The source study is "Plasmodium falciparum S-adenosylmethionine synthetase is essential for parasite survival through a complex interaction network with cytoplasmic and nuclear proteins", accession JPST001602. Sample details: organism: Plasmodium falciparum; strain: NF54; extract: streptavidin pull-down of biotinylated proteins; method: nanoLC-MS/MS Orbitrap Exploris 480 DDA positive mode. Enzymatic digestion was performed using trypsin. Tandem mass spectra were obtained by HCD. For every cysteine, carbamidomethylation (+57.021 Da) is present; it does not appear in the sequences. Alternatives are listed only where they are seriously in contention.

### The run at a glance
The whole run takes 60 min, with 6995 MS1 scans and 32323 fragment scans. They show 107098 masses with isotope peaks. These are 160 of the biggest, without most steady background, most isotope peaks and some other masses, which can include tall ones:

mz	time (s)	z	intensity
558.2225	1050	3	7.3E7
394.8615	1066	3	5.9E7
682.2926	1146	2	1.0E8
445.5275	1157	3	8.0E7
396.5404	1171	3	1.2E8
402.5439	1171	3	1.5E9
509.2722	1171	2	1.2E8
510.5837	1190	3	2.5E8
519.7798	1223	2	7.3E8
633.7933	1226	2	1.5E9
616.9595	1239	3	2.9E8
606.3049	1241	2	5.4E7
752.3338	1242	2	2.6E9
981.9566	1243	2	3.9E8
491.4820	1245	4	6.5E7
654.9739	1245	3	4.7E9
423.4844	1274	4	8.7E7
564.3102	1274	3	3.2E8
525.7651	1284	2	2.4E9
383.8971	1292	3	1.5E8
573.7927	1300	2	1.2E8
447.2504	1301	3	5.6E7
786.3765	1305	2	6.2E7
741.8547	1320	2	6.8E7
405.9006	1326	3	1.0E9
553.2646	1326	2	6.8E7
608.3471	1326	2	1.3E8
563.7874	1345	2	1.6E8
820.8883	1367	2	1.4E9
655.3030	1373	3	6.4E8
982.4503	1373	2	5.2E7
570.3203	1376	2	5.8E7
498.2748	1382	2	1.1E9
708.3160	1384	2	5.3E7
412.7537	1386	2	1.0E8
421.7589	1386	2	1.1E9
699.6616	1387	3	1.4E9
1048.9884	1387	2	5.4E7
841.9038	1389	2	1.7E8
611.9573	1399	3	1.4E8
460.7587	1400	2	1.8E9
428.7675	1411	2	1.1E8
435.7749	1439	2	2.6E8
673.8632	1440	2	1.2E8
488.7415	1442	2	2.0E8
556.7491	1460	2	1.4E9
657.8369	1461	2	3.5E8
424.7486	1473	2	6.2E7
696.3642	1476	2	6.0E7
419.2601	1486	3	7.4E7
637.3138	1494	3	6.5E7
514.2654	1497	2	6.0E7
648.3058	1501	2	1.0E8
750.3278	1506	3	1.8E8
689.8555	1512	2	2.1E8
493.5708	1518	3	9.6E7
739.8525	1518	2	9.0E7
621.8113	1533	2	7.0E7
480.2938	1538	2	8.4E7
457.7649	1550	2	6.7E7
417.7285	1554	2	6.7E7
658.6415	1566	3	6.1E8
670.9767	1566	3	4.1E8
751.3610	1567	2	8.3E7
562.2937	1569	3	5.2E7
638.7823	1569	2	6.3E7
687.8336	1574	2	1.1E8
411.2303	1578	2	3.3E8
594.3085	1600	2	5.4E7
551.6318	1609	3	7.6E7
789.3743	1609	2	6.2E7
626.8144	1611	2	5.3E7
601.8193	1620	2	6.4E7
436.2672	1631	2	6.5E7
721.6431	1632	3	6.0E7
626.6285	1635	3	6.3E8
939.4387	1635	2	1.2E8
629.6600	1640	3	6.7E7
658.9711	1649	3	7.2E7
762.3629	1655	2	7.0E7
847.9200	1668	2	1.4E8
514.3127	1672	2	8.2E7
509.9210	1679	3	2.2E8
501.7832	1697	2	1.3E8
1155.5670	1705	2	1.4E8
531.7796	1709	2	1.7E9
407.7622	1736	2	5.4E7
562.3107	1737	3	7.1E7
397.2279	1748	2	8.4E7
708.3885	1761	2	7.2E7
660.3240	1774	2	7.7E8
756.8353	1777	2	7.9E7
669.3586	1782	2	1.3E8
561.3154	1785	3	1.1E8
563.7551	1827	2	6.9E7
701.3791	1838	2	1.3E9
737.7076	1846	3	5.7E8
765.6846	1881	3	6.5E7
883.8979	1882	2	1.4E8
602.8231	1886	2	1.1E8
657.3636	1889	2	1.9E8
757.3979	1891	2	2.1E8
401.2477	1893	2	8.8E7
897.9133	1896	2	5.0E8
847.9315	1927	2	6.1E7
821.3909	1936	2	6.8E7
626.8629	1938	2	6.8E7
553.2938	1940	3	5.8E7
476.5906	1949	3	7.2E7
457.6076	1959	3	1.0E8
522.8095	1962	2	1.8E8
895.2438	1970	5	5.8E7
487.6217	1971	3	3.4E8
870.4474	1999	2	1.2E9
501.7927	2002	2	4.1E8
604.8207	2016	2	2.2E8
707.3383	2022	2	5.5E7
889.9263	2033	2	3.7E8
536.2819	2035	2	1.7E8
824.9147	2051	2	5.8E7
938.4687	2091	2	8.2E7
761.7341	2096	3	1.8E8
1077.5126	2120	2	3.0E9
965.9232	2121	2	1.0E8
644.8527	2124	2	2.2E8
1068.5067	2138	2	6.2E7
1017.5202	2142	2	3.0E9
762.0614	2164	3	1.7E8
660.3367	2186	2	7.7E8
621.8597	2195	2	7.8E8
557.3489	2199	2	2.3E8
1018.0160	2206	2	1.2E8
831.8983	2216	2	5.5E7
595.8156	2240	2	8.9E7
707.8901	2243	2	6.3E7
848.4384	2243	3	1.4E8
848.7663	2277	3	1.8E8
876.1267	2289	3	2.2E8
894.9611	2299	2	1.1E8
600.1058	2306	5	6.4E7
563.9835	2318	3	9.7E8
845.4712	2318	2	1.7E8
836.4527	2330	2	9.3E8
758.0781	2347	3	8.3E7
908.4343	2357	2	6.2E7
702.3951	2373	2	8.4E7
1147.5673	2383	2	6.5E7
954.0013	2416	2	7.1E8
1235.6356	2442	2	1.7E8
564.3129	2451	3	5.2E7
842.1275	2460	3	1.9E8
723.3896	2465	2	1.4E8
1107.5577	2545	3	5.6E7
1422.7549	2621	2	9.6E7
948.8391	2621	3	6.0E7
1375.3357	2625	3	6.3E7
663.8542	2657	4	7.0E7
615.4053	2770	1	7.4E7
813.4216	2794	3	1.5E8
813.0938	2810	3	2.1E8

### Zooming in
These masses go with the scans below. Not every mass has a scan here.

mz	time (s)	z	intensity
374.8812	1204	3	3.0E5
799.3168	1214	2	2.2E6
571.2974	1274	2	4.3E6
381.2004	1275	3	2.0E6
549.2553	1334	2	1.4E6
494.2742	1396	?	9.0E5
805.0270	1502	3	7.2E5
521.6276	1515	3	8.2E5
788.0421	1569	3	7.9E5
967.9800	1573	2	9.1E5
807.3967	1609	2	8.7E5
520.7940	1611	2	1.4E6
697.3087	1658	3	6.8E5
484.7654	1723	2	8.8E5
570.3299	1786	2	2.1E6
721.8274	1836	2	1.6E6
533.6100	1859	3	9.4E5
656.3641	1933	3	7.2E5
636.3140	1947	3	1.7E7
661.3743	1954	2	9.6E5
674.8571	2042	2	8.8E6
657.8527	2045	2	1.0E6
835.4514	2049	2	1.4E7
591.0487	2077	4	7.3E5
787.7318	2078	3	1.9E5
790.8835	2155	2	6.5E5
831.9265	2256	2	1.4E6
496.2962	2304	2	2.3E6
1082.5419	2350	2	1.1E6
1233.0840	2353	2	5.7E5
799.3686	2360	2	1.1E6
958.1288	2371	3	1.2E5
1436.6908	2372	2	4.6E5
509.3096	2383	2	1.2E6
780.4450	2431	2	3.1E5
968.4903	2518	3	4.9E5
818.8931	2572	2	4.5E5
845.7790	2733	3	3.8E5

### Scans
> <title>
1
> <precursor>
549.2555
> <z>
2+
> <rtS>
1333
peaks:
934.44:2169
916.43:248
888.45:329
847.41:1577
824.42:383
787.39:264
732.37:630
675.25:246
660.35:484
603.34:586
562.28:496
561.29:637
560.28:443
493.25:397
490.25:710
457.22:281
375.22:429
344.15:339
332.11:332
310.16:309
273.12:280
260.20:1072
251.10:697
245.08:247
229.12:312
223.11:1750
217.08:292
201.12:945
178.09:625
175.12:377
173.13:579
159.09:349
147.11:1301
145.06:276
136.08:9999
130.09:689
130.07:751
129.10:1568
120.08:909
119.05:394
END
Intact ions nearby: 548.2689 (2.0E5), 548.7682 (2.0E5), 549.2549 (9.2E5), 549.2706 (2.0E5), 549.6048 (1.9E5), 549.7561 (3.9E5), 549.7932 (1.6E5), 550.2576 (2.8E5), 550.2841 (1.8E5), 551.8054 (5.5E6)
Matched peaks:
147.11: y1 +K
260.20: y2 +L
375.22: y3 +D
490.25: y4 +D
603.34: y5 +I
732.37: y6 +E
847.41: y7 +D
934.44: y8 +S
251.10: b2 +YS
129.10: y1-18
130.09: y1-17
916.43: y8-18
223.11: a2
201.12: int ID-28
217.08: int DE-28
229.12: int ID
245.08: int DE
332.11: int SDE
344.15: int IDD
136.08: Imm-Y
Sequences that fit:
  YSDEIDDLK (0.99)

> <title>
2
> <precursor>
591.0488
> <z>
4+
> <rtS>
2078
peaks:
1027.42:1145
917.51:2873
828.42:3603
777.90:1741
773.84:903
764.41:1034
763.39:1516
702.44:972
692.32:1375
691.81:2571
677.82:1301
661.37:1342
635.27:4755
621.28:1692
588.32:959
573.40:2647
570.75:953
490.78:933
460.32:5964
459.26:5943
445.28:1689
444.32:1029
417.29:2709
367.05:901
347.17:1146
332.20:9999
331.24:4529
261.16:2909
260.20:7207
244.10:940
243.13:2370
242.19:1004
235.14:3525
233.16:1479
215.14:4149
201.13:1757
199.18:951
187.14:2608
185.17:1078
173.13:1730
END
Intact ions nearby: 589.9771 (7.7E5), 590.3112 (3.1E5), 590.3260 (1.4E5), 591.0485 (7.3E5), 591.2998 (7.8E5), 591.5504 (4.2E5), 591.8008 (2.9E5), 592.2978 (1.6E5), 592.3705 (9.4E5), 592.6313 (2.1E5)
Matched peaks:
260.20: y2 +LK
187.14: y3^2 +L
460.32: y4 +S
573.40: y5 +I
702.44: y6 +E
243.13: b2 +IE
570.75: b9^2
635.27: b10^2 +E
691.81: b11^2 +I
242.19: y2-18
215.14: a2
Sequences that fit:
  IECDDKIHEEIYNEISLLK (0.99)

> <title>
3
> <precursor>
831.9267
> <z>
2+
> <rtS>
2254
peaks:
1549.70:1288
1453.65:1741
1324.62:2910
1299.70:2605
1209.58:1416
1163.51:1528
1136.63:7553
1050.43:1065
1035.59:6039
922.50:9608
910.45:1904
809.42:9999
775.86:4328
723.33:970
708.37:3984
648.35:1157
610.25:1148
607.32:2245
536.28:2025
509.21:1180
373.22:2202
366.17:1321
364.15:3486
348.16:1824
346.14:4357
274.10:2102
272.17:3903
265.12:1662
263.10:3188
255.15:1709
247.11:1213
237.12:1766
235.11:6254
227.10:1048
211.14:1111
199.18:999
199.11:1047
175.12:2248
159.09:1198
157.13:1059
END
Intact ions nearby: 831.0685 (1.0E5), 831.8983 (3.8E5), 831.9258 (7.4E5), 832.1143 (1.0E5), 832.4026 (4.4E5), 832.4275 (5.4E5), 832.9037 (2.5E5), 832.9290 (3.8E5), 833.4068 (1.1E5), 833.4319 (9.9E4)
Matched peaks:
175.12: y1 +R
272.17: y2 +P
373.22: y3 +T
536.28: y4 +Y
607.32: y5 +A
708.37: y6 +T
809.42: y7 +T
922.50: y8 +L
1035.59: y9 +L
1136.63: y10 +T
1299.70: y11 +Y
263.10: b2 +DF
364.15: b3 +T
255.15: y2-17
346.14: b3-18
509.21: b4-18
610.25: b5-18
723.33: b6-18
235.11: a2
199.11: int TP
237.12: int TY-28
247.11: int TY-18
265.12: int TY
348.16: int TYT-18
366.17: int TYT
Sequences that fit:
  DFTYTLLTTAYTPR (0.99)

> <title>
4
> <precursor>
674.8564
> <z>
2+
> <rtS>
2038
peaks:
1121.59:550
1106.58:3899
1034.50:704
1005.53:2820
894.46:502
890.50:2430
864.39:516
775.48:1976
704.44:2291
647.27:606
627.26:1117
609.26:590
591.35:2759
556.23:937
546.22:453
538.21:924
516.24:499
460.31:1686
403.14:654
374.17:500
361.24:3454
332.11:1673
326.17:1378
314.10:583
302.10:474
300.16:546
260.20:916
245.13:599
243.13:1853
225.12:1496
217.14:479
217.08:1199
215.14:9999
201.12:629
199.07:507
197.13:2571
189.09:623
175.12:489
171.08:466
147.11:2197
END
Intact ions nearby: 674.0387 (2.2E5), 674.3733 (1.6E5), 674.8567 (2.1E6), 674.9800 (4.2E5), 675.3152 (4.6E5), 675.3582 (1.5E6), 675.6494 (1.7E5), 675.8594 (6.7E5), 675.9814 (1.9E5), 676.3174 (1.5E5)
Matched peaks:
147.11: y1 +K
260.20: y2 +L
361.24: y3 +T
460.31: y4 +V
591.35: y5 +M
704.44: y6 +L
775.48: y7 +A
890.50: y8 +D
1005.53: y9 +D
1106.58: y10 +T
243.13: b2 +EL
225.12: b2-18
326.17: b3-18
556.23: b5-18
627.26: b6-18
215.14: a2
189.09: int TD-28
199.07: int TD-18
201.12: int VT
217.08: int TD
217.14: int LM-28
245.13: int LM
300.16: int DAL
302.10: int DDA
314.10: int TDD-18
332.11: int TDD
Sequences that fit:
  ELTDDALMVTLK (0.99)

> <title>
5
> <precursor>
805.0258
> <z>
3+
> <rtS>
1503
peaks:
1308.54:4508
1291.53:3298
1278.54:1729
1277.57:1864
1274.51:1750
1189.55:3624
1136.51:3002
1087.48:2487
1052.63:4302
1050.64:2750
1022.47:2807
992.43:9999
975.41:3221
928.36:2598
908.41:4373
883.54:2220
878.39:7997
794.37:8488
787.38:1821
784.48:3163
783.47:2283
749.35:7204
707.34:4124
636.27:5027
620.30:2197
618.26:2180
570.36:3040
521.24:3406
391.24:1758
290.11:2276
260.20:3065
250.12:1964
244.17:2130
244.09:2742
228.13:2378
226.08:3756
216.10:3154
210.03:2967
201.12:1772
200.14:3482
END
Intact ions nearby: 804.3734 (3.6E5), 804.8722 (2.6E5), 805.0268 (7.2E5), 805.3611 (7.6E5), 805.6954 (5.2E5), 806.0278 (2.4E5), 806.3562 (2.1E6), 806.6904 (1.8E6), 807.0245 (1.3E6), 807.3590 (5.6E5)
Matched peaks:
260.20: y2 +LK
391.24: y3 +M
620.30: y5 +ND
707.34: y6 +S
794.37: y7 +S
908.41: y8 +N
1022.47: y9 +N
1136.51: y10 +N
1308.54: y12 +GD
521.24: b4
636.27: b5 +D
749.35: b6 +I
878.39: b7 +E
992.43: b8 +N
1277.57: b11 +LGD
1291.53: y12-17
618.26: b5-18
975.41: b8-17
200.14: int NL-28
216.10: int EN-28
226.08: int EN-18
228.13: int NL
244.09: int EN
Sequences that fit:
  KNYDDIENLGDNNNSSNDMLK (0.99)

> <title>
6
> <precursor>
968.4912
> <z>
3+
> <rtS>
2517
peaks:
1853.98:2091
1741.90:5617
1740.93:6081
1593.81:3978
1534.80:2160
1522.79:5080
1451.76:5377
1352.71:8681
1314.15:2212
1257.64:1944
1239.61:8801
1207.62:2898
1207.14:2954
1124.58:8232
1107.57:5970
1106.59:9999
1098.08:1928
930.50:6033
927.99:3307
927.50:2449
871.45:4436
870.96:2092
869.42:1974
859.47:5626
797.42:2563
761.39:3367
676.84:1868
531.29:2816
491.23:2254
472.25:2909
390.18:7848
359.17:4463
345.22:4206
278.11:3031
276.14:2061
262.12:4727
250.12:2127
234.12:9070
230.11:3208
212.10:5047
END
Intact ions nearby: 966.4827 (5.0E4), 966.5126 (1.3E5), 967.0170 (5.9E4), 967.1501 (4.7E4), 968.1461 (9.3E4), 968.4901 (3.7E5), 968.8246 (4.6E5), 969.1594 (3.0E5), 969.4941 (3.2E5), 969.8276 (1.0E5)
Matched peaks:
345.22: y3 +VAR
531.29: y5 +AD
859.47: y9
930.50: y10 +A
1124.58: y12 +GH
1239.61: y13 +D
1352.71: y14 +I
676.84: y14^2
1451.76: y15 +V
1522.79: y16 +A
1593.81: y17 +A
797.42: y17^2
1740.93: y18 +F
870.96: y18^2
1853.98: y19 +L
927.50: y19^2
1106.59: y22^2 +PNF
1207.14: y24^2 +SN
1257.64: y25^2 +T
262.12: b2 +NF
390.18: b3 +Q
491.23: b4 +T
1107.57: y12-17
1098.08: y22-17^2
234.12: a2
212.10: int NP
230.11: int QT
276.14: int FQ
359.17: int PNF
472.25: int PNFL
Sequences that fit:
  NFQTSNPNFLFAAVIDGHAGGTIADVAR (0.99)

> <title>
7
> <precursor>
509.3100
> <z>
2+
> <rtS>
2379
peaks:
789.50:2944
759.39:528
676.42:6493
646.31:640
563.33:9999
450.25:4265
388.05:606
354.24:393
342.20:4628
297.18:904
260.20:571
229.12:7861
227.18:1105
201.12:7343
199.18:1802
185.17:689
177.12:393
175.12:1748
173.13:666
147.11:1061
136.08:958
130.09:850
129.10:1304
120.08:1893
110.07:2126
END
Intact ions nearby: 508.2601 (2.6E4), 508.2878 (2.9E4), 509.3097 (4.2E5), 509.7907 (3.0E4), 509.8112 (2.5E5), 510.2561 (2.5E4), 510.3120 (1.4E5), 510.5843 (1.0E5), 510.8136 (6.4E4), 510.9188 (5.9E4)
Matched peaks:
175.12: y1 +R
450.25: y4 +GFA
563.33: y5 +I
676.42: y6 +I
789.50: y7 +L
229.12: b2 +DL
342.20: b3 +L
201.12: a2
199.18: int LL-28
227.18: int LL
120.08: Imm-F
Sequences that fit:
  DLLIIGFAR (0.99)

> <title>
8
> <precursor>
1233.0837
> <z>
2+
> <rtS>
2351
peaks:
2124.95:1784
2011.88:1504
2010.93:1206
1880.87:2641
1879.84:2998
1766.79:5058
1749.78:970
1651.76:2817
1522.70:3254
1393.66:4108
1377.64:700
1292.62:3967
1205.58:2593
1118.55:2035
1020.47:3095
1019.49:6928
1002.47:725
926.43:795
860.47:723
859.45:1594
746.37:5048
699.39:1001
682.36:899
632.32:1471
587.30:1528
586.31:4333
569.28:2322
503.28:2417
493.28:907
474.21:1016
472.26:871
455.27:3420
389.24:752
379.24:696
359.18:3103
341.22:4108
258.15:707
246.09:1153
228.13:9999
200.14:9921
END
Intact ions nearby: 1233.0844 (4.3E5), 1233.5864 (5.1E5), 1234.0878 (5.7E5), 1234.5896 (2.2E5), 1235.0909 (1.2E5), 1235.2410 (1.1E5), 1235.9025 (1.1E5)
Matched peaks:
389.24: y3 +LEK
503.28: y4 +N
632.32: y5 +E
746.37: y6 +N
859.45: y7 +I
1019.49: y8 +C
1118.55: y9 +V
1205.58: y10 +S
1292.62: y11 +S
1393.66: y12 +T
1522.70: y13 +E
1651.76: y14 +E
1766.79: y15 +D
1879.84: y16 +L
2010.93: y17 +M
2124.95: y18 +N
228.13: b2 +NI
341.22: b3 +L
455.27: b4 +N
586.31: b5 +M
699.39: b6 +L
258.15: y2-18
1002.47: y8-17
569.28: b5-17
682.36: b6-17
926.43: b8-17
200.14: a2
246.09: int NM
359.18: int LNM
Sequences that fit:
  NILNMLDEETSSVCINENLEK (0.99)

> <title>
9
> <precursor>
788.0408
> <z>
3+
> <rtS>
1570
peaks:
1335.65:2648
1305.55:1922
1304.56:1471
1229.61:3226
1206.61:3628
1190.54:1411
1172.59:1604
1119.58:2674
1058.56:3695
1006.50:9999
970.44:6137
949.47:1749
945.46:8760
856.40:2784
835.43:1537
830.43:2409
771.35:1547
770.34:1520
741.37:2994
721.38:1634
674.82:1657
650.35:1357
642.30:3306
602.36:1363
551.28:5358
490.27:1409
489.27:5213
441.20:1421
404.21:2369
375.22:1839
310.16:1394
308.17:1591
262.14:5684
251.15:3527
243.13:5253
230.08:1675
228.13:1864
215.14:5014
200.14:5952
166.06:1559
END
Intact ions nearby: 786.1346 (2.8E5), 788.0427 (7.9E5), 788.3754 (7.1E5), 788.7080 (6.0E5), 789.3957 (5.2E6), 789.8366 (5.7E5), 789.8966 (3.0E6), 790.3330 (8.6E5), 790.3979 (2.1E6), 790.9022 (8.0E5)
Matched peaks:
262.14: y2 +DK
375.22: y3 +I
489.27: y4 +N
602.36: y5 +I
830.43: y7 +NN
945.46: y8 +D
1058.56: y9 +I
1172.59: y10 +N
1229.61: y11 +G
251.15: b2 +IH
308.17: b3 +G
642.30: b6 +YGN
741.37: b7 +V
856.40: b8 +D
970.44: b9 +N
1190.54: b11 +YG
1304.56: b12 +N
200.14: int NI-28
228.13: int NI
230.08: int DN
1305.55: b12 M+1
Sequences that fit:
  IHGYGNVDNYGNIDNNINIDK (0.99)

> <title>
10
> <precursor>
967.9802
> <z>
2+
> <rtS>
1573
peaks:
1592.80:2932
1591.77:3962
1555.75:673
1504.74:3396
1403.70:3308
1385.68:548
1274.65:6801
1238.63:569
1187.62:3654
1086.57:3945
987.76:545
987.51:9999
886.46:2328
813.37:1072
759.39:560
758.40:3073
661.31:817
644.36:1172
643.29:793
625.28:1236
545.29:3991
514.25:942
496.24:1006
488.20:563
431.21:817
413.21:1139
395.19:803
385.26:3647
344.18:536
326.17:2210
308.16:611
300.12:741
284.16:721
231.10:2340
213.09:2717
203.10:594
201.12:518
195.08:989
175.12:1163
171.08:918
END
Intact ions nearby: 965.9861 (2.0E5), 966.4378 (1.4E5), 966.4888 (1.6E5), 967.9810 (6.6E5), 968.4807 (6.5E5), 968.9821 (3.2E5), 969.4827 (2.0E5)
Matched peaks:
175.12: y1 +R
385.26: y3 +PL
545.29: y4 +C
644.36: y5 +V
758.40: y6 +N
886.46: y7 +Q
987.51: y8 +T
1086.57: y9 +V
1187.62: y10 +T
1274.65: y11 +S
1403.70: y12 +E
1504.74: y13 +T
1591.77: y14 +S
231.10: b2 +ET
344.18: b3 +I
431.21: b4 +S
661.31: b6 +TE
1385.68: y12-18
213.09: b2-18
326.17: b3-18
413.21: b4-18
514.25: b5-18
643.29: b6-18
203.10: a2
201.12: int IS
Sequences that fit:
  ETISTESTVTQNVCPLR (0.99)

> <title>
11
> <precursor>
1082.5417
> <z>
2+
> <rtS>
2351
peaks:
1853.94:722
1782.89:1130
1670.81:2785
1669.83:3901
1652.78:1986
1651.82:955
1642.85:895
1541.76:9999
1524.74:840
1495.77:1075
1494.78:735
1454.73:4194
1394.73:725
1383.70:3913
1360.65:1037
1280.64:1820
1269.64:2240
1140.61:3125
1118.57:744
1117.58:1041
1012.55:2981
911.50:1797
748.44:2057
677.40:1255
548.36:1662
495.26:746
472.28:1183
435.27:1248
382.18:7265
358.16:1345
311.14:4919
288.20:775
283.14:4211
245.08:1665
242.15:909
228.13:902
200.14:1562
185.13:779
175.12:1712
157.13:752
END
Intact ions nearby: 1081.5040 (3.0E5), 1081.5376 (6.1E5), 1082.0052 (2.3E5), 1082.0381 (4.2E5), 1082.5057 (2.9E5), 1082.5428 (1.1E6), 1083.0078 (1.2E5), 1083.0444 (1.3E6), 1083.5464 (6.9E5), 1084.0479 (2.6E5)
Matched peaks:
175.12: y1 +R
288.20: y2 +I
435.27: y3 +F
548.36: y4 +L
677.40: y5 +E
748.44: y6 +A
911.50: y7 +Y
1012.55: y8 +T
1140.61: y9 +Q
1269.64: y10 +E
1383.70: y11 +N
1454.73: y12 +A
1541.76: y13 +S
1669.83: y14 +Q
1782.89: y15 +L
1853.94: y16 +A
311.14: b2 +FY
382.18: b3 +A
495.26: b4 +L
1524.74: y13-17
1651.82: y14-18
1652.78: y14-17
283.14: a2
157.13: int AL-28
185.13: int AL
242.15: int LQ
Sequences that fit:
  FYALQSANEQTYAELFIR (0.99)

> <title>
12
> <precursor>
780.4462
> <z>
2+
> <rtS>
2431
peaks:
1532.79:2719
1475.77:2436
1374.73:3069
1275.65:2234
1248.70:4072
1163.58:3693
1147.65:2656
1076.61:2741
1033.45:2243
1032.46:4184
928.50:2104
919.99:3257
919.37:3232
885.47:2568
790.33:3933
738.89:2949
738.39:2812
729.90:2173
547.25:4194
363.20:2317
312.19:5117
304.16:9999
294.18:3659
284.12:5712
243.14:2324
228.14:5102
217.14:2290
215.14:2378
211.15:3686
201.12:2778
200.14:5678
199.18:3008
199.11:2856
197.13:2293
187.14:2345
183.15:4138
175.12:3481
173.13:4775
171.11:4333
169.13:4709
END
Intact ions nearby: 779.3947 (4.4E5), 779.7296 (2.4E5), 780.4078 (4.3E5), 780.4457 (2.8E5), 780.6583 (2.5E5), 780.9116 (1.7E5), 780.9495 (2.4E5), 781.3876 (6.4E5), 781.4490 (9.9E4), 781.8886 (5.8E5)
Matched peaks:
1076.61: y9
1147.65: y10 +A
1248.70: y11 +T
199.11: b2 +TP
312.19: b3 +L
294.18: b3-18
171.11: a2
Sequences that fit:
  TPLTANLNIFNLTK (0.90)

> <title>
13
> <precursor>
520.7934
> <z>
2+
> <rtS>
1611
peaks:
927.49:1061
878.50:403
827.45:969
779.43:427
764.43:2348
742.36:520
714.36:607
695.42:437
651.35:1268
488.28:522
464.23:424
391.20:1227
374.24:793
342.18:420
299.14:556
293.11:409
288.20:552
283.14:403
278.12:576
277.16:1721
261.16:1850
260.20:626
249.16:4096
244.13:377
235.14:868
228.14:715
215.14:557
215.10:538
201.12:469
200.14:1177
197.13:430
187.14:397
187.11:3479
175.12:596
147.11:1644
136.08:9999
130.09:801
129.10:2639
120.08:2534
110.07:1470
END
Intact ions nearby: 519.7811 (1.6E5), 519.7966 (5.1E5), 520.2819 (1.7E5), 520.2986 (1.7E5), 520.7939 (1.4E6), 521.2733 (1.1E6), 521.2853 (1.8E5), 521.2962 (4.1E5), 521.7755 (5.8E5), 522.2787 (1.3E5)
Matched peaks:
147.11: y1 +K
261.16: y2 +N
374.24: y3 +I
488.28: y4 +N
651.35: y5 +Y
764.43: y6 +L
927.49: y7 +Y
277.16: b2 +IY
129.10: y1-18
130.09: y1-17
244.13: y2-17
249.16: a2
200.14: int NI-28
228.14: int NI
278.12: int YN
342.18: int NIN
391.20: int LYN
136.08: Imm-Y
Sequences that fit:
  IYLYNINK (0.99)

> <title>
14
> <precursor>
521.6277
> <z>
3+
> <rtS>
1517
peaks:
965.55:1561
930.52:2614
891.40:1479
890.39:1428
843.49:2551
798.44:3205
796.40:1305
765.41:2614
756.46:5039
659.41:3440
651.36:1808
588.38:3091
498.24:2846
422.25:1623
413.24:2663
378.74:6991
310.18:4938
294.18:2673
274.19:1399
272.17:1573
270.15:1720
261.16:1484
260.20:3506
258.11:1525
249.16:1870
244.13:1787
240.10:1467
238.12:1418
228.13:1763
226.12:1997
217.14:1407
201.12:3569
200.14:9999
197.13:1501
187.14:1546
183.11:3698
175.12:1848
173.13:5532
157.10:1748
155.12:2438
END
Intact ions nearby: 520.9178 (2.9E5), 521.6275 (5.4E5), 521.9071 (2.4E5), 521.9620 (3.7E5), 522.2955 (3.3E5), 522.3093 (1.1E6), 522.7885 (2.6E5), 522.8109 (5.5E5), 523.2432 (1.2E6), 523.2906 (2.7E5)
Matched peaks:
260.20: y2 +IK
187.14: y3^2 +I
965.55: y8
228.13: b2 +NI
200.14: a2
Sequences that fit:
  NIEQINNNHLIIK (0.90)

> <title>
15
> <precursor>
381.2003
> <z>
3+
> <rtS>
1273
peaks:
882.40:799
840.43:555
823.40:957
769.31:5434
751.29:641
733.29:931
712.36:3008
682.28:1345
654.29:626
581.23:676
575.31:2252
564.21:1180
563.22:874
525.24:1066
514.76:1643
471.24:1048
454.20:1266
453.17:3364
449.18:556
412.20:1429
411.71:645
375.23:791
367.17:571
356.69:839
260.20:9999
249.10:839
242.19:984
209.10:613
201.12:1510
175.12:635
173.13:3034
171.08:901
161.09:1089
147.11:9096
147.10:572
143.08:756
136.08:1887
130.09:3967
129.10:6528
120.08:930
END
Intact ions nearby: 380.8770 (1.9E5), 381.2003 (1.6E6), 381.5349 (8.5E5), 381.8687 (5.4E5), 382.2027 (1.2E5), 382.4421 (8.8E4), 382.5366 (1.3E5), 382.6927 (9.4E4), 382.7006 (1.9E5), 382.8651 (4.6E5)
Matched peaks:
147.11: y1 +K
260.20: y2 +I
375.23: y3 +D
575.31: y5 +AE
712.36: y6 +H
356.69: y6^2
840.43: y7 +Q
471.24: y8^2 +T
514.76: y9^2 +S
201.12: b2 +IS
882.40: b8
129.10: y1-18
130.09: y1-17
242.19: y2-18
823.40: y7-17
411.71: y7-18^2
412.20: y7-17^2
173.13: a2
209.10: int HA
367.17: int TQH
453.17: int HAED
Sequences that fit:
  ISTQHAEDIK (0.99)

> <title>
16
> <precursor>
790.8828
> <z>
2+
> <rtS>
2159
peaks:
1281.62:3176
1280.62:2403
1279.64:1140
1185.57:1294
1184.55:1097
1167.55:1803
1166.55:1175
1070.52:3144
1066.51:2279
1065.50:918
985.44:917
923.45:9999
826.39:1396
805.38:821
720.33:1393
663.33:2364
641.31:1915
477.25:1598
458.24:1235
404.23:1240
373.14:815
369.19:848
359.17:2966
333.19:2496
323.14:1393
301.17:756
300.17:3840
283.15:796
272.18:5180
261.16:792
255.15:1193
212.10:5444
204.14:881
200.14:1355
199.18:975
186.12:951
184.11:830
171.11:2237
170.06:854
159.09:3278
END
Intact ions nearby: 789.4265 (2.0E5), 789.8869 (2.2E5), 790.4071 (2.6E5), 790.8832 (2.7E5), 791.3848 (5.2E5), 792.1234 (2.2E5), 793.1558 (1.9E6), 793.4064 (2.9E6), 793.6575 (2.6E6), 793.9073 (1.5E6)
Matched peaks:
204.14: y2 +GK
477.25: y4 +CL
663.33: y5 +W
826.39: y6 +Y
923.45: y7 +P
1070.52: y8 +F
1184.55: y9 +N
1281.62: y10 +P
641.31: y10^2
171.11: b2 +LG
186.12: y2-18
359.17: int PNF
720.33: int PYWCL
159.09: Imm-W
Sequences that fit:
  LGEPNFPYWCLGK (0.99)

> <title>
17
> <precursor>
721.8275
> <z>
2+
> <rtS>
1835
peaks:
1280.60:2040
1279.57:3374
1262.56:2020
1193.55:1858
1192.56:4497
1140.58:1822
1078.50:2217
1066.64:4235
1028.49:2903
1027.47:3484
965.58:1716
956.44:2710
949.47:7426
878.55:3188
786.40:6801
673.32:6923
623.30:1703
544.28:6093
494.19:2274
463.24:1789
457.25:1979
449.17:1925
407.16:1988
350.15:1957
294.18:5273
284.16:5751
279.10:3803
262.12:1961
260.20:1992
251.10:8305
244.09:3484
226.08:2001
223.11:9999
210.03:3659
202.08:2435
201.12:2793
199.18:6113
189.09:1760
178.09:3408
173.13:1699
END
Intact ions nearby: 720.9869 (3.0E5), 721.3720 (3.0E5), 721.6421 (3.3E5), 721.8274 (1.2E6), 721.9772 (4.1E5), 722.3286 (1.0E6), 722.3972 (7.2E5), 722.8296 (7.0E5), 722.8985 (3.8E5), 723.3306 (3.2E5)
Matched peaks:
294.18: y2 +FK
457.25: y3 +Y
544.28: y4 +S
673.32: y5 +E
786.40: y6 +I
949.47: y7 +Y
1078.50: y8 +E
1192.56: y9 +N
1279.57: y10 +S
251.10: b2 +YS
494.19: b4 +NE
1262.56: y10-17
223.11: a2
202.08: int SN
226.08: int NE-18
244.09: int NE
407.16: int NEY
Sequences that fit:
  YSNEYIESYFK (0.99)

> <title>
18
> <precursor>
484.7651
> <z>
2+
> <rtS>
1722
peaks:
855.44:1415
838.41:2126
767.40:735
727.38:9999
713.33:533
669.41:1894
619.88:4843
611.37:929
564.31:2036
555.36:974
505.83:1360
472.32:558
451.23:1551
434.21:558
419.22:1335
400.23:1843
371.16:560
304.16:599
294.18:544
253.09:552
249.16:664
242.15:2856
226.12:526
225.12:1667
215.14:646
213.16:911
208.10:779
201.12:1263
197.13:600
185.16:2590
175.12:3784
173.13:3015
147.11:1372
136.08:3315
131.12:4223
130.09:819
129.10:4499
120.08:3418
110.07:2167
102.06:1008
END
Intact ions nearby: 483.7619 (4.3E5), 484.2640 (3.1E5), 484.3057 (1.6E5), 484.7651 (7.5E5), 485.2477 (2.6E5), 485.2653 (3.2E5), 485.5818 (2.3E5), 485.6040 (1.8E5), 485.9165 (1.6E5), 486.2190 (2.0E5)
Matched peaks:
175.12: y1 +R
304.16: y2 +E
451.23: y3 +F
564.31: y4 +L
727.38: y5 +Y
855.44: y6 +Q
242.15: b2 +LQ
434.21: y3-17
838.41: y6-17
419.22: y6-18^2
225.12: b2-17
102.06: Imm-E
120.08: Imm-F
136.08: Imm-Y
Sequences that fit:
  LQYLFER (0.99)

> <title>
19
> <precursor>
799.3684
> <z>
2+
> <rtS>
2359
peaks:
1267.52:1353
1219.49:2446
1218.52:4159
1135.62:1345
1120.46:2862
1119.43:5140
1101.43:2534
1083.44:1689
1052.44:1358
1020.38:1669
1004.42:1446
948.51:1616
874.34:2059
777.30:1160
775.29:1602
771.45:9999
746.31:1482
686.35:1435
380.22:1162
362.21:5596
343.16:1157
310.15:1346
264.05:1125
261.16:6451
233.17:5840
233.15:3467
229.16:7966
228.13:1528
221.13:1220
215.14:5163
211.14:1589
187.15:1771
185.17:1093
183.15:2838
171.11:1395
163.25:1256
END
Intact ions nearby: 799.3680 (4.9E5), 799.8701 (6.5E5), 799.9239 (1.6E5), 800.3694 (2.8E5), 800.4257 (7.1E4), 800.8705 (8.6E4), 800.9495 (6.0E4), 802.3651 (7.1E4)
Matched peaks: no ion series assigned
Sequences that fit: not identified

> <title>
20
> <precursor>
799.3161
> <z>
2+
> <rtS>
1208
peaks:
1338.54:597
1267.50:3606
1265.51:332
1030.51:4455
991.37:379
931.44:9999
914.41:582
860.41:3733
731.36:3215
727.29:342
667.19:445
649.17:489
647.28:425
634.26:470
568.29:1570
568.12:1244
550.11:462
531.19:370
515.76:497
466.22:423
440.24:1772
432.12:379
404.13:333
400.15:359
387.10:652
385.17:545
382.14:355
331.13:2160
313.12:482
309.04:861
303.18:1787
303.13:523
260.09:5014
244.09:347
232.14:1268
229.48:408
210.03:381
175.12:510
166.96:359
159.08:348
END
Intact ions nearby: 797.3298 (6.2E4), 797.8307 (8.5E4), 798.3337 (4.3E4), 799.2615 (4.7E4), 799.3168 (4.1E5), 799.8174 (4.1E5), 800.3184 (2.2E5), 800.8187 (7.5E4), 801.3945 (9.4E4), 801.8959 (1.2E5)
Matched peaks: no ion series assigned
Sequences that fit: not identified

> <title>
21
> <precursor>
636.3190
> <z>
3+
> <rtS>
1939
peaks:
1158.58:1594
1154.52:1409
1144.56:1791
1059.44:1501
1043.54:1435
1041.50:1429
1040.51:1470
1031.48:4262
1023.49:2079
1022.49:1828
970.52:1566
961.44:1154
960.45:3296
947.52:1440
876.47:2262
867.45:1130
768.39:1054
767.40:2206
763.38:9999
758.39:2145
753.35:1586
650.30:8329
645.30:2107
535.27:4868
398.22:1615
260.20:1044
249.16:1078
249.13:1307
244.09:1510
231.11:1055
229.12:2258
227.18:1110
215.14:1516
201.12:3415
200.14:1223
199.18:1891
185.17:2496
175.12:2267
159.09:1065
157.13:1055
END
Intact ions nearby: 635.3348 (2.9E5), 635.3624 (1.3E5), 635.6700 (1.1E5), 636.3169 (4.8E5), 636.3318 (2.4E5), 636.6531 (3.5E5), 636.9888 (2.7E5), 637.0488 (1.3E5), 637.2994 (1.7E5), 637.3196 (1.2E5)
Matched peaks:
175.12: y1 +R
535.27: y4 +SCL
650.30: y5 +D
763.38: y6 +L
876.47: y7 +I
645.30: b5
758.39: b6 +I
960.45: b8 +SD
1031.48: b9 +A
1144.56: b10 +I
199.18: int IL-28
201.12: int IS
227.18: int IL
229.12: int LD
244.09: int DQ
Sequences that fit:
  KICDQISDAILDSCLR (0.99)

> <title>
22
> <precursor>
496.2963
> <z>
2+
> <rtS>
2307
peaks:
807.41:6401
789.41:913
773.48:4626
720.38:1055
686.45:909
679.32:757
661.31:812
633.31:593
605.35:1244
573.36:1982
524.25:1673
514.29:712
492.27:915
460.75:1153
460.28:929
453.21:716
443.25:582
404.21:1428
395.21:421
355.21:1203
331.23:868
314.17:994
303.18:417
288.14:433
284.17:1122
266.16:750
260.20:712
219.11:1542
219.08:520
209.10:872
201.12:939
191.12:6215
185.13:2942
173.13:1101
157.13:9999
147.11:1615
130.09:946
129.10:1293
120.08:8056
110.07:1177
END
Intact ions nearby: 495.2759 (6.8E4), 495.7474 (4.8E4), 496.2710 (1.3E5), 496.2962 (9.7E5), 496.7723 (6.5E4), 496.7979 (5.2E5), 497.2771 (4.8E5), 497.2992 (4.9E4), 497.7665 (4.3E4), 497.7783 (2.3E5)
Matched peaks:
147.11: y1 +K
260.20: y2 +L
331.23: y3 +A
460.28: y4 +E
573.36: y5 +L
686.45: y6 +I
773.48: y7 +S
219.11: b2 +AF
129.10: y1-18
130.09: y1-17
443.25: y4-17
288.14: b3-18
191.12: a2
157.13: int AL-28
173.13: int SI-28
185.13: int AL
201.12: int SI
314.17: int LEA
120.08: Imm-F
Sequences that fit:
  AFSILEALK (0.99)

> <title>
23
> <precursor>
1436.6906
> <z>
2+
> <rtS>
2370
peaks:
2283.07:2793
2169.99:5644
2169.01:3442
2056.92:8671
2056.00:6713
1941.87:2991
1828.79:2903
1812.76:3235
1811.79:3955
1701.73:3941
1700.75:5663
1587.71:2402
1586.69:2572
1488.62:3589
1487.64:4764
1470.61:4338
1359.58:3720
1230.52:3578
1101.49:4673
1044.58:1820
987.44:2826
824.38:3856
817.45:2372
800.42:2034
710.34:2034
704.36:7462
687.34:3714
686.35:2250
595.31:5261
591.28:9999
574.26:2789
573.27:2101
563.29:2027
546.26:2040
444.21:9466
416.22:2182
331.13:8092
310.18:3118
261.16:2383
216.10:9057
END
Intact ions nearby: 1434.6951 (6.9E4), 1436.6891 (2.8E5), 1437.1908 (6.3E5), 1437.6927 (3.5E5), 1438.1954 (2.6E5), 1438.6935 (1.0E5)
Matched peaks:
310.18: y2 +YK
595.31: y5 +GDI
710.34: y6 +D
824.38: y7 +N
987.44: y8 +Y
1101.49: y9 +N
1230.52: y10 +E
1359.58: y11 +E
1487.64: y12 +Q
1586.69: y13 +V
1700.75: y14 +N
1828.79: y15 +Q
1941.87: y16 +L
2169.01: y18 +IN
216.10: b2 +NT
331.13: b3 +D
444.21: b4 +I
591.28: b5 +F
704.36: b6 +I
817.45: b7 +I
1044.58: b9 +NL
1470.61: y12-17
1811.79: y15-17
573.27: b5-18
574.26: b5-17
686.35: b6-18
687.34: b6-17
800.42: b7-17
416.22: a4
563.29: a5
261.16: int IF
Sequences that fit:
  NTDIFIINLQNVQEENYNDGDIYK (0.99)

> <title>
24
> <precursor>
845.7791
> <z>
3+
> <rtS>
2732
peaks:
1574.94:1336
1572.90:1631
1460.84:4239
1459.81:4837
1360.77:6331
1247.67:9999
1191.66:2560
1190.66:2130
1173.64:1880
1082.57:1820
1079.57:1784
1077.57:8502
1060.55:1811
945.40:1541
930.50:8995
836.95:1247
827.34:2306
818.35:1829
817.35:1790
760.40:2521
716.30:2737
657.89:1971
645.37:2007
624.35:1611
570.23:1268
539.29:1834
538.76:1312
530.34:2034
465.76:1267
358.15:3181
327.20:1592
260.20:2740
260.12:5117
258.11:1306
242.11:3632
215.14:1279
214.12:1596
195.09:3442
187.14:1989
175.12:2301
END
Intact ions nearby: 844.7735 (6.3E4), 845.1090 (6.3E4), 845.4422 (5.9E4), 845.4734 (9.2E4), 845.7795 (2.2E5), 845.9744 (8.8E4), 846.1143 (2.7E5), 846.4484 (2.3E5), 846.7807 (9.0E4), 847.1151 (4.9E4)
Matched peaks:
175.12: y1 +R
530.34: y4 +NLK
645.37: y5 +D
760.40: y6 +D
930.50: y8 +GL
465.76: y8^2
1077.57: y9 +F
539.29: y9^2
1190.66: y10 +L
1247.67: y11 +G
624.35: y11^2
1360.77: y12 +L
1459.81: y13 +V
1572.90: y14 +I
260.12: b3 +TGT
1060.55: y9-17
1173.64: y10-17
242.11: b3-18
945.40: b9-18
187.14: int TL-28
215.14: int TL
1191.66: y10 M+1
Sequences that fit:
  TGTLTEDNMIVLGLFGLDDNLKR (0.99)

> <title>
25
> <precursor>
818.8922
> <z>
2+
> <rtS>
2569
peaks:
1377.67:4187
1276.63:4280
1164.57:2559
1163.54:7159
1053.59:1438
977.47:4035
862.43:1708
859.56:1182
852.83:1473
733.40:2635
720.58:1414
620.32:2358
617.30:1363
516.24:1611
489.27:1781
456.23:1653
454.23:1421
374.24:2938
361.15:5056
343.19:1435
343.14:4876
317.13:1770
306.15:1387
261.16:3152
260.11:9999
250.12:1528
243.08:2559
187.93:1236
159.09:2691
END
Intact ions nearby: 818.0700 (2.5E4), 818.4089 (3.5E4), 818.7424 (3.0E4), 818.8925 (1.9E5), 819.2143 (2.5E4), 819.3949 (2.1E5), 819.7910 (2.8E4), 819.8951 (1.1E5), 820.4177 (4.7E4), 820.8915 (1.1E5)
Matched peaks:
261.16: y2 +NK
374.24: y3 +I
489.27: y4 +D
620.32: y5 +M
733.40: y6 +I
862.43: y7 +E
977.47: y8 +D
1163.54: y9 +W
1276.63: y10 +L
1377.67: y11 +T
260.11: b2 +MQ
361.15: b3 +T
243.08: b2-17
343.14: b3-18
456.23: b4-18
516.24: int TLWD
159.09: Imm-W
Sequences that fit:
  MQTLWDEIMDINK (0.99)

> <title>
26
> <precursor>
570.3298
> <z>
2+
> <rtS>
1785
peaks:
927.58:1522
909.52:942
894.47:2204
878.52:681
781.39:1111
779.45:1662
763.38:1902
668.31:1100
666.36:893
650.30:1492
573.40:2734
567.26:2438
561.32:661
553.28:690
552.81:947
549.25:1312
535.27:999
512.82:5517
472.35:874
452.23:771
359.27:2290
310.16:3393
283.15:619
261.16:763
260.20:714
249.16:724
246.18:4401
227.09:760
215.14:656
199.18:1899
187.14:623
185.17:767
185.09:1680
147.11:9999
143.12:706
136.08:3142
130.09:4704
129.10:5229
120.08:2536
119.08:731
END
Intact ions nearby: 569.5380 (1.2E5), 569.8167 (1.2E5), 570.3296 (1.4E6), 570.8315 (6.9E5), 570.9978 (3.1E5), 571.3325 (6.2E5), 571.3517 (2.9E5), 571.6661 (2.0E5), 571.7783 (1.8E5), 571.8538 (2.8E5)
Matched peaks:
147.11: y1 +K
246.18: y2 +V
359.27: y3 +L
472.35: y4 +I
573.40: y5 +T
927.58: y6 +K[+226.0776]
512.82: y7^2 +P
567.26: b3 +DPK[+226.0776]
668.31: b4 +T
781.39: b5 +I
894.47: b6 +L
129.10: y1-18
130.09: y1-17
549.25: b3-18
650.30: b4-18
763.38: b5-18
185.09: a2
561.32: p-18^2
187.14: int TI-28
215.14: int TI
452.23: int PK[+226.0776]
535.27: int PK[+226.0776]T-18
553.28: int PK[+226.0776]T
666.36: int PK[+226.0776]TI
779.45: int PK[+226.0776]TIL
878.52: int PK[+226.0776]TILV
Sequences that fit:
  DPK[+226.0776]TILVK (0.85)

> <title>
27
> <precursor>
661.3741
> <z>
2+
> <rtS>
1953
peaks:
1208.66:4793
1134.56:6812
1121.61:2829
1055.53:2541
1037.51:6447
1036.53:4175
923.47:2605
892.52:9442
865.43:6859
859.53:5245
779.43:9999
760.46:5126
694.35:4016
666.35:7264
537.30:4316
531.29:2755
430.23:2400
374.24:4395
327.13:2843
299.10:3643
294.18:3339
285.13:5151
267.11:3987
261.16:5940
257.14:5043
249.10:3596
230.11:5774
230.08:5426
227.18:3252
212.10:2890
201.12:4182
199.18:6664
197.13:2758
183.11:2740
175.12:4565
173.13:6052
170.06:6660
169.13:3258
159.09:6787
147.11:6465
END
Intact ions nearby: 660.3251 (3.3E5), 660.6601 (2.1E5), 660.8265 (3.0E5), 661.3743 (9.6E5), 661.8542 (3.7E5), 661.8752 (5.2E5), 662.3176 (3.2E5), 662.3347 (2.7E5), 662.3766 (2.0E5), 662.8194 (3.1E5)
Matched peaks:
147.11: y1 +K
261.16: y2 +N
374.24: y3 +L
537.30: y4 +Y
666.35: y5 +E
779.43: y6 +I
892.52: y7 +L
1121.61: y9 +TQ
1208.66: y10 +S
201.12: b2 +IS
430.23: b4 +TQ
183.11: b2-18
173.13: a2
Sequences that fit:
  ISTQLIEYLNK (0.99)

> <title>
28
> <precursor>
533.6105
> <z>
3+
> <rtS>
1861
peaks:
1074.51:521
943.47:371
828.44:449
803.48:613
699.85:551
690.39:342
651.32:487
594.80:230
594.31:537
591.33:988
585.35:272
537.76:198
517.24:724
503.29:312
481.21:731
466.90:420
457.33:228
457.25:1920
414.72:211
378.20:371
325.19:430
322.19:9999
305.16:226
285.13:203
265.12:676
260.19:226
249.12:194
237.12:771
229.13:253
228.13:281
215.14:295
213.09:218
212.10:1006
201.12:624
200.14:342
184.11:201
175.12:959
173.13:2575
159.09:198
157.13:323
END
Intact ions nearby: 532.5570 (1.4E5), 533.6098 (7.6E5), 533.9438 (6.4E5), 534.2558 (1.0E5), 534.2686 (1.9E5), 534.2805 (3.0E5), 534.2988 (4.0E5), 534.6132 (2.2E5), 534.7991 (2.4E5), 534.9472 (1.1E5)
Matched peaks:
175.12: y1 +R
457.25: y4 +PGQ
229.13: y4^2
585.35: y5 +K
828.44: y7 +GW
414.72: y7^2
943.47: y8 +D
1074.51: y9 +M
537.76: y9^2
594.31: y10^2 +I
651.32: y11^2 +N
699.85: y12^2 +P
466.90: y12^3
201.12: b2 +SI
173.13: a2
325.19: int IPN
159.09: Imm-W
Sequences that fit:
  SIPNIMDGWKPGQR (0.99)

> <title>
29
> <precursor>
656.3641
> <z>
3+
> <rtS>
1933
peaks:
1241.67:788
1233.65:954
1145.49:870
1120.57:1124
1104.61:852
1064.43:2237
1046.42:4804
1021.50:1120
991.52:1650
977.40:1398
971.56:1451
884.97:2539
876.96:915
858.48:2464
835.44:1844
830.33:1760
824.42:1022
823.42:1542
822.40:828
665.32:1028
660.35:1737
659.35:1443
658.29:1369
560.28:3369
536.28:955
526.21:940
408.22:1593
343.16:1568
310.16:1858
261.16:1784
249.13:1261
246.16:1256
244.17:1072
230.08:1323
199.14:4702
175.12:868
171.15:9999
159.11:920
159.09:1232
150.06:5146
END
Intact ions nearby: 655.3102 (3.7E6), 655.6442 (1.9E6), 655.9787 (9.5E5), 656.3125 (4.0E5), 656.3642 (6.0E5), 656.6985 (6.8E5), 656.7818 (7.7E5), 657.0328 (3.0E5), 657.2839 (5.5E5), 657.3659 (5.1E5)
Matched peaks:
261.16: y2 +NK
408.22: y3 +F
536.28: y4 +Q
991.52: y8
1104.61: y9 +I
1241.67: y10 +H
835.44: y14^2
884.97: y15^2 +V
199.14: b2 +VV
171.15: a2
343.16: int ENV
Sequences that fit:
  VVVSNINHIENVIQFNK (0.99)

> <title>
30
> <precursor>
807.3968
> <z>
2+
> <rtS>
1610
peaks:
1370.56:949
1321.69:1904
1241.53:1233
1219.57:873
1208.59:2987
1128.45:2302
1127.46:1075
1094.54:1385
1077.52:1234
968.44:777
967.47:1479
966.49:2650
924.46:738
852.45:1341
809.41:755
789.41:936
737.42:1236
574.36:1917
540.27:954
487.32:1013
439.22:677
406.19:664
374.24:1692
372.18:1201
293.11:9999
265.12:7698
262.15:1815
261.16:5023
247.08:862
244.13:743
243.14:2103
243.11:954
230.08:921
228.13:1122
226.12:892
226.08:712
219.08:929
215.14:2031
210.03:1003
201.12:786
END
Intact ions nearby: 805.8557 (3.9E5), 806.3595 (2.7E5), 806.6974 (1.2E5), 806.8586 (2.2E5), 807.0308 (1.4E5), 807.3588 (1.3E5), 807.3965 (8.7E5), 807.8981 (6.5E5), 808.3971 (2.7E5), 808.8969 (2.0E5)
Matched peaks:
261.16: y2 +NK
374.24: y3 +I
487.32: y4 +L
574.36: y5 +S
737.42: y6 +Y
852.45: y7 +D
966.49: y8 +N
1094.54: y9 +Q
1208.59: y10 +N
1321.69: y11 +I
293.11: b2 +YE
406.19: b3 +I
1127.46: b9
244.13: y2-17
1077.52: y9-17
265.12: a2
201.12: int SL
215.14: int EI-28
228.13: int IN
230.08: int ND
243.11: int NQ
243.14: int EI
Sequences that fit:
  YEINQNDYSLINK (0.99)

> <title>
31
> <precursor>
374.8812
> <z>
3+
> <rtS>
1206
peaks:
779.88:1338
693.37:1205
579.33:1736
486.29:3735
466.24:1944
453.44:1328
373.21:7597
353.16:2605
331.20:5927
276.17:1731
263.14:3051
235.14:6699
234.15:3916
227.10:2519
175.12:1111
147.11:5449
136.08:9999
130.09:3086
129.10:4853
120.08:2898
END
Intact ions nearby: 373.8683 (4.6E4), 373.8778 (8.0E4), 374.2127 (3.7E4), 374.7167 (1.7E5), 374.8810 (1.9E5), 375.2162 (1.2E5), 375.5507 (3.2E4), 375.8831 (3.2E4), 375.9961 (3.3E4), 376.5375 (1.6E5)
Matched peaks:
147.11: y1 +K
234.15: y2 +S
331.20: y3 +P
353.16: b3 +TNH
466.24: b4 +L
579.33: b5 +I
693.37: b6 +N
129.10: y1-18
130.09: y1-17
Sequences that fit:
  TNHLINVPSK (0.99)

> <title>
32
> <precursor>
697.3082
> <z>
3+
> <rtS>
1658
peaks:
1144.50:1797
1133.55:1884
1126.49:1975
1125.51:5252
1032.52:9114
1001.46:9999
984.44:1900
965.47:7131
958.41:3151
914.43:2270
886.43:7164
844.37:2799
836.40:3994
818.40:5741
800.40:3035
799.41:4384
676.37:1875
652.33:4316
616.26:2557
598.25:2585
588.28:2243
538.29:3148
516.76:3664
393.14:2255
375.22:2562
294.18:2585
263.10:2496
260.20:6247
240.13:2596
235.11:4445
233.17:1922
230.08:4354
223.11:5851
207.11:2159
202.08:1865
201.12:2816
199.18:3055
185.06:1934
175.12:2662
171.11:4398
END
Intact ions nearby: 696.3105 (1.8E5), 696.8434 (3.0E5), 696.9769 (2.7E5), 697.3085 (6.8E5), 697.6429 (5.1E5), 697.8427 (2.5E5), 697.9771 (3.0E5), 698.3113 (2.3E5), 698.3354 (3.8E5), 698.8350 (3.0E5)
Matched peaks:
260.20: y2 +IK
375.22: y3 +D
538.29: y4 +Y
652.33: y5 +N
799.41: y6 +F
886.43: y7 +S
1001.46: y8 +D
616.26: b5
844.37: b7 +ID
958.41: b8 +N
984.44: y8-17
240.13: b2-18
598.25: b5-18
393.14: int NYD
Sequences that fit:
  EKENDIDNMDSFNYDIK (0.99)

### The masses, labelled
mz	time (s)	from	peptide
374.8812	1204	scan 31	TNHLINVPSK
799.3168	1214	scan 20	unlabelled
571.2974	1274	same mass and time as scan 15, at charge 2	ISTQHAEDIK
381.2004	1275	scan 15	ISTQHAEDIK
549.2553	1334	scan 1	YSDEIDDLK
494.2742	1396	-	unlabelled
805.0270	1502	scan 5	KNYDDIENLGDNNNSSNDMLK
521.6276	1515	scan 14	NIEQINNNHLIIK
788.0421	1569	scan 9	IHGYGNVDNYGNIDNNINIDK
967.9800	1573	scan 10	ETISTESTVTQNVCPLR
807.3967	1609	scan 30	YEINQNDYSLINK
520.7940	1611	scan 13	IYLYNINK
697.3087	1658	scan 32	EKENDIDNMDSFNYDIK
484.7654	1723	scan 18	LQYLFER
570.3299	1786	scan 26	DPK[+226.0776]TILVK
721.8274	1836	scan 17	YSNEYIESYFK
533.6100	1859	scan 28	SIPNIMDGWKPGQR
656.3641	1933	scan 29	VVVSNINHIENVIQFNK
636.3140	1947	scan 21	KICDQISDAILDSCLR
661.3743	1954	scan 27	ISTQLIEYLNK
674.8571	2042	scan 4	ELTDDALMVTLK
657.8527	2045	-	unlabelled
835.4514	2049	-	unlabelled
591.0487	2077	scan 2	IECDDKIHEEIYNEISLLK
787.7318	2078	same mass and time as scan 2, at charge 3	IECDDKIHEEIYNEISLLK
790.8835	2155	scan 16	LGEPNFPYWCLGK
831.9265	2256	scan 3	DFTYTLLTTAYTPR
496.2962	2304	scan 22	AFSILEALK
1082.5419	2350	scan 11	FYALQSANEQTYAELFIR
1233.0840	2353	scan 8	NILNMLDEETSSVCINENLEK
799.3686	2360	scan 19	unlabelled
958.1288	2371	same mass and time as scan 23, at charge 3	NTDIFIINLQNVQEENYNDGDIYK
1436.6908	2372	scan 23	NTDIFIINLQNVQEENYNDGDIYK
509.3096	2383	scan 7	DLLIIGFAR
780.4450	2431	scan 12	TPLTANLNIFNLTK
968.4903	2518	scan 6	NFQTSNPNFLFAAVIDGHAGGTIADVAR
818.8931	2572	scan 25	MQTLWDEIMDINK
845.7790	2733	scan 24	TGTLTEDNMIVLGLFGLDDNLKR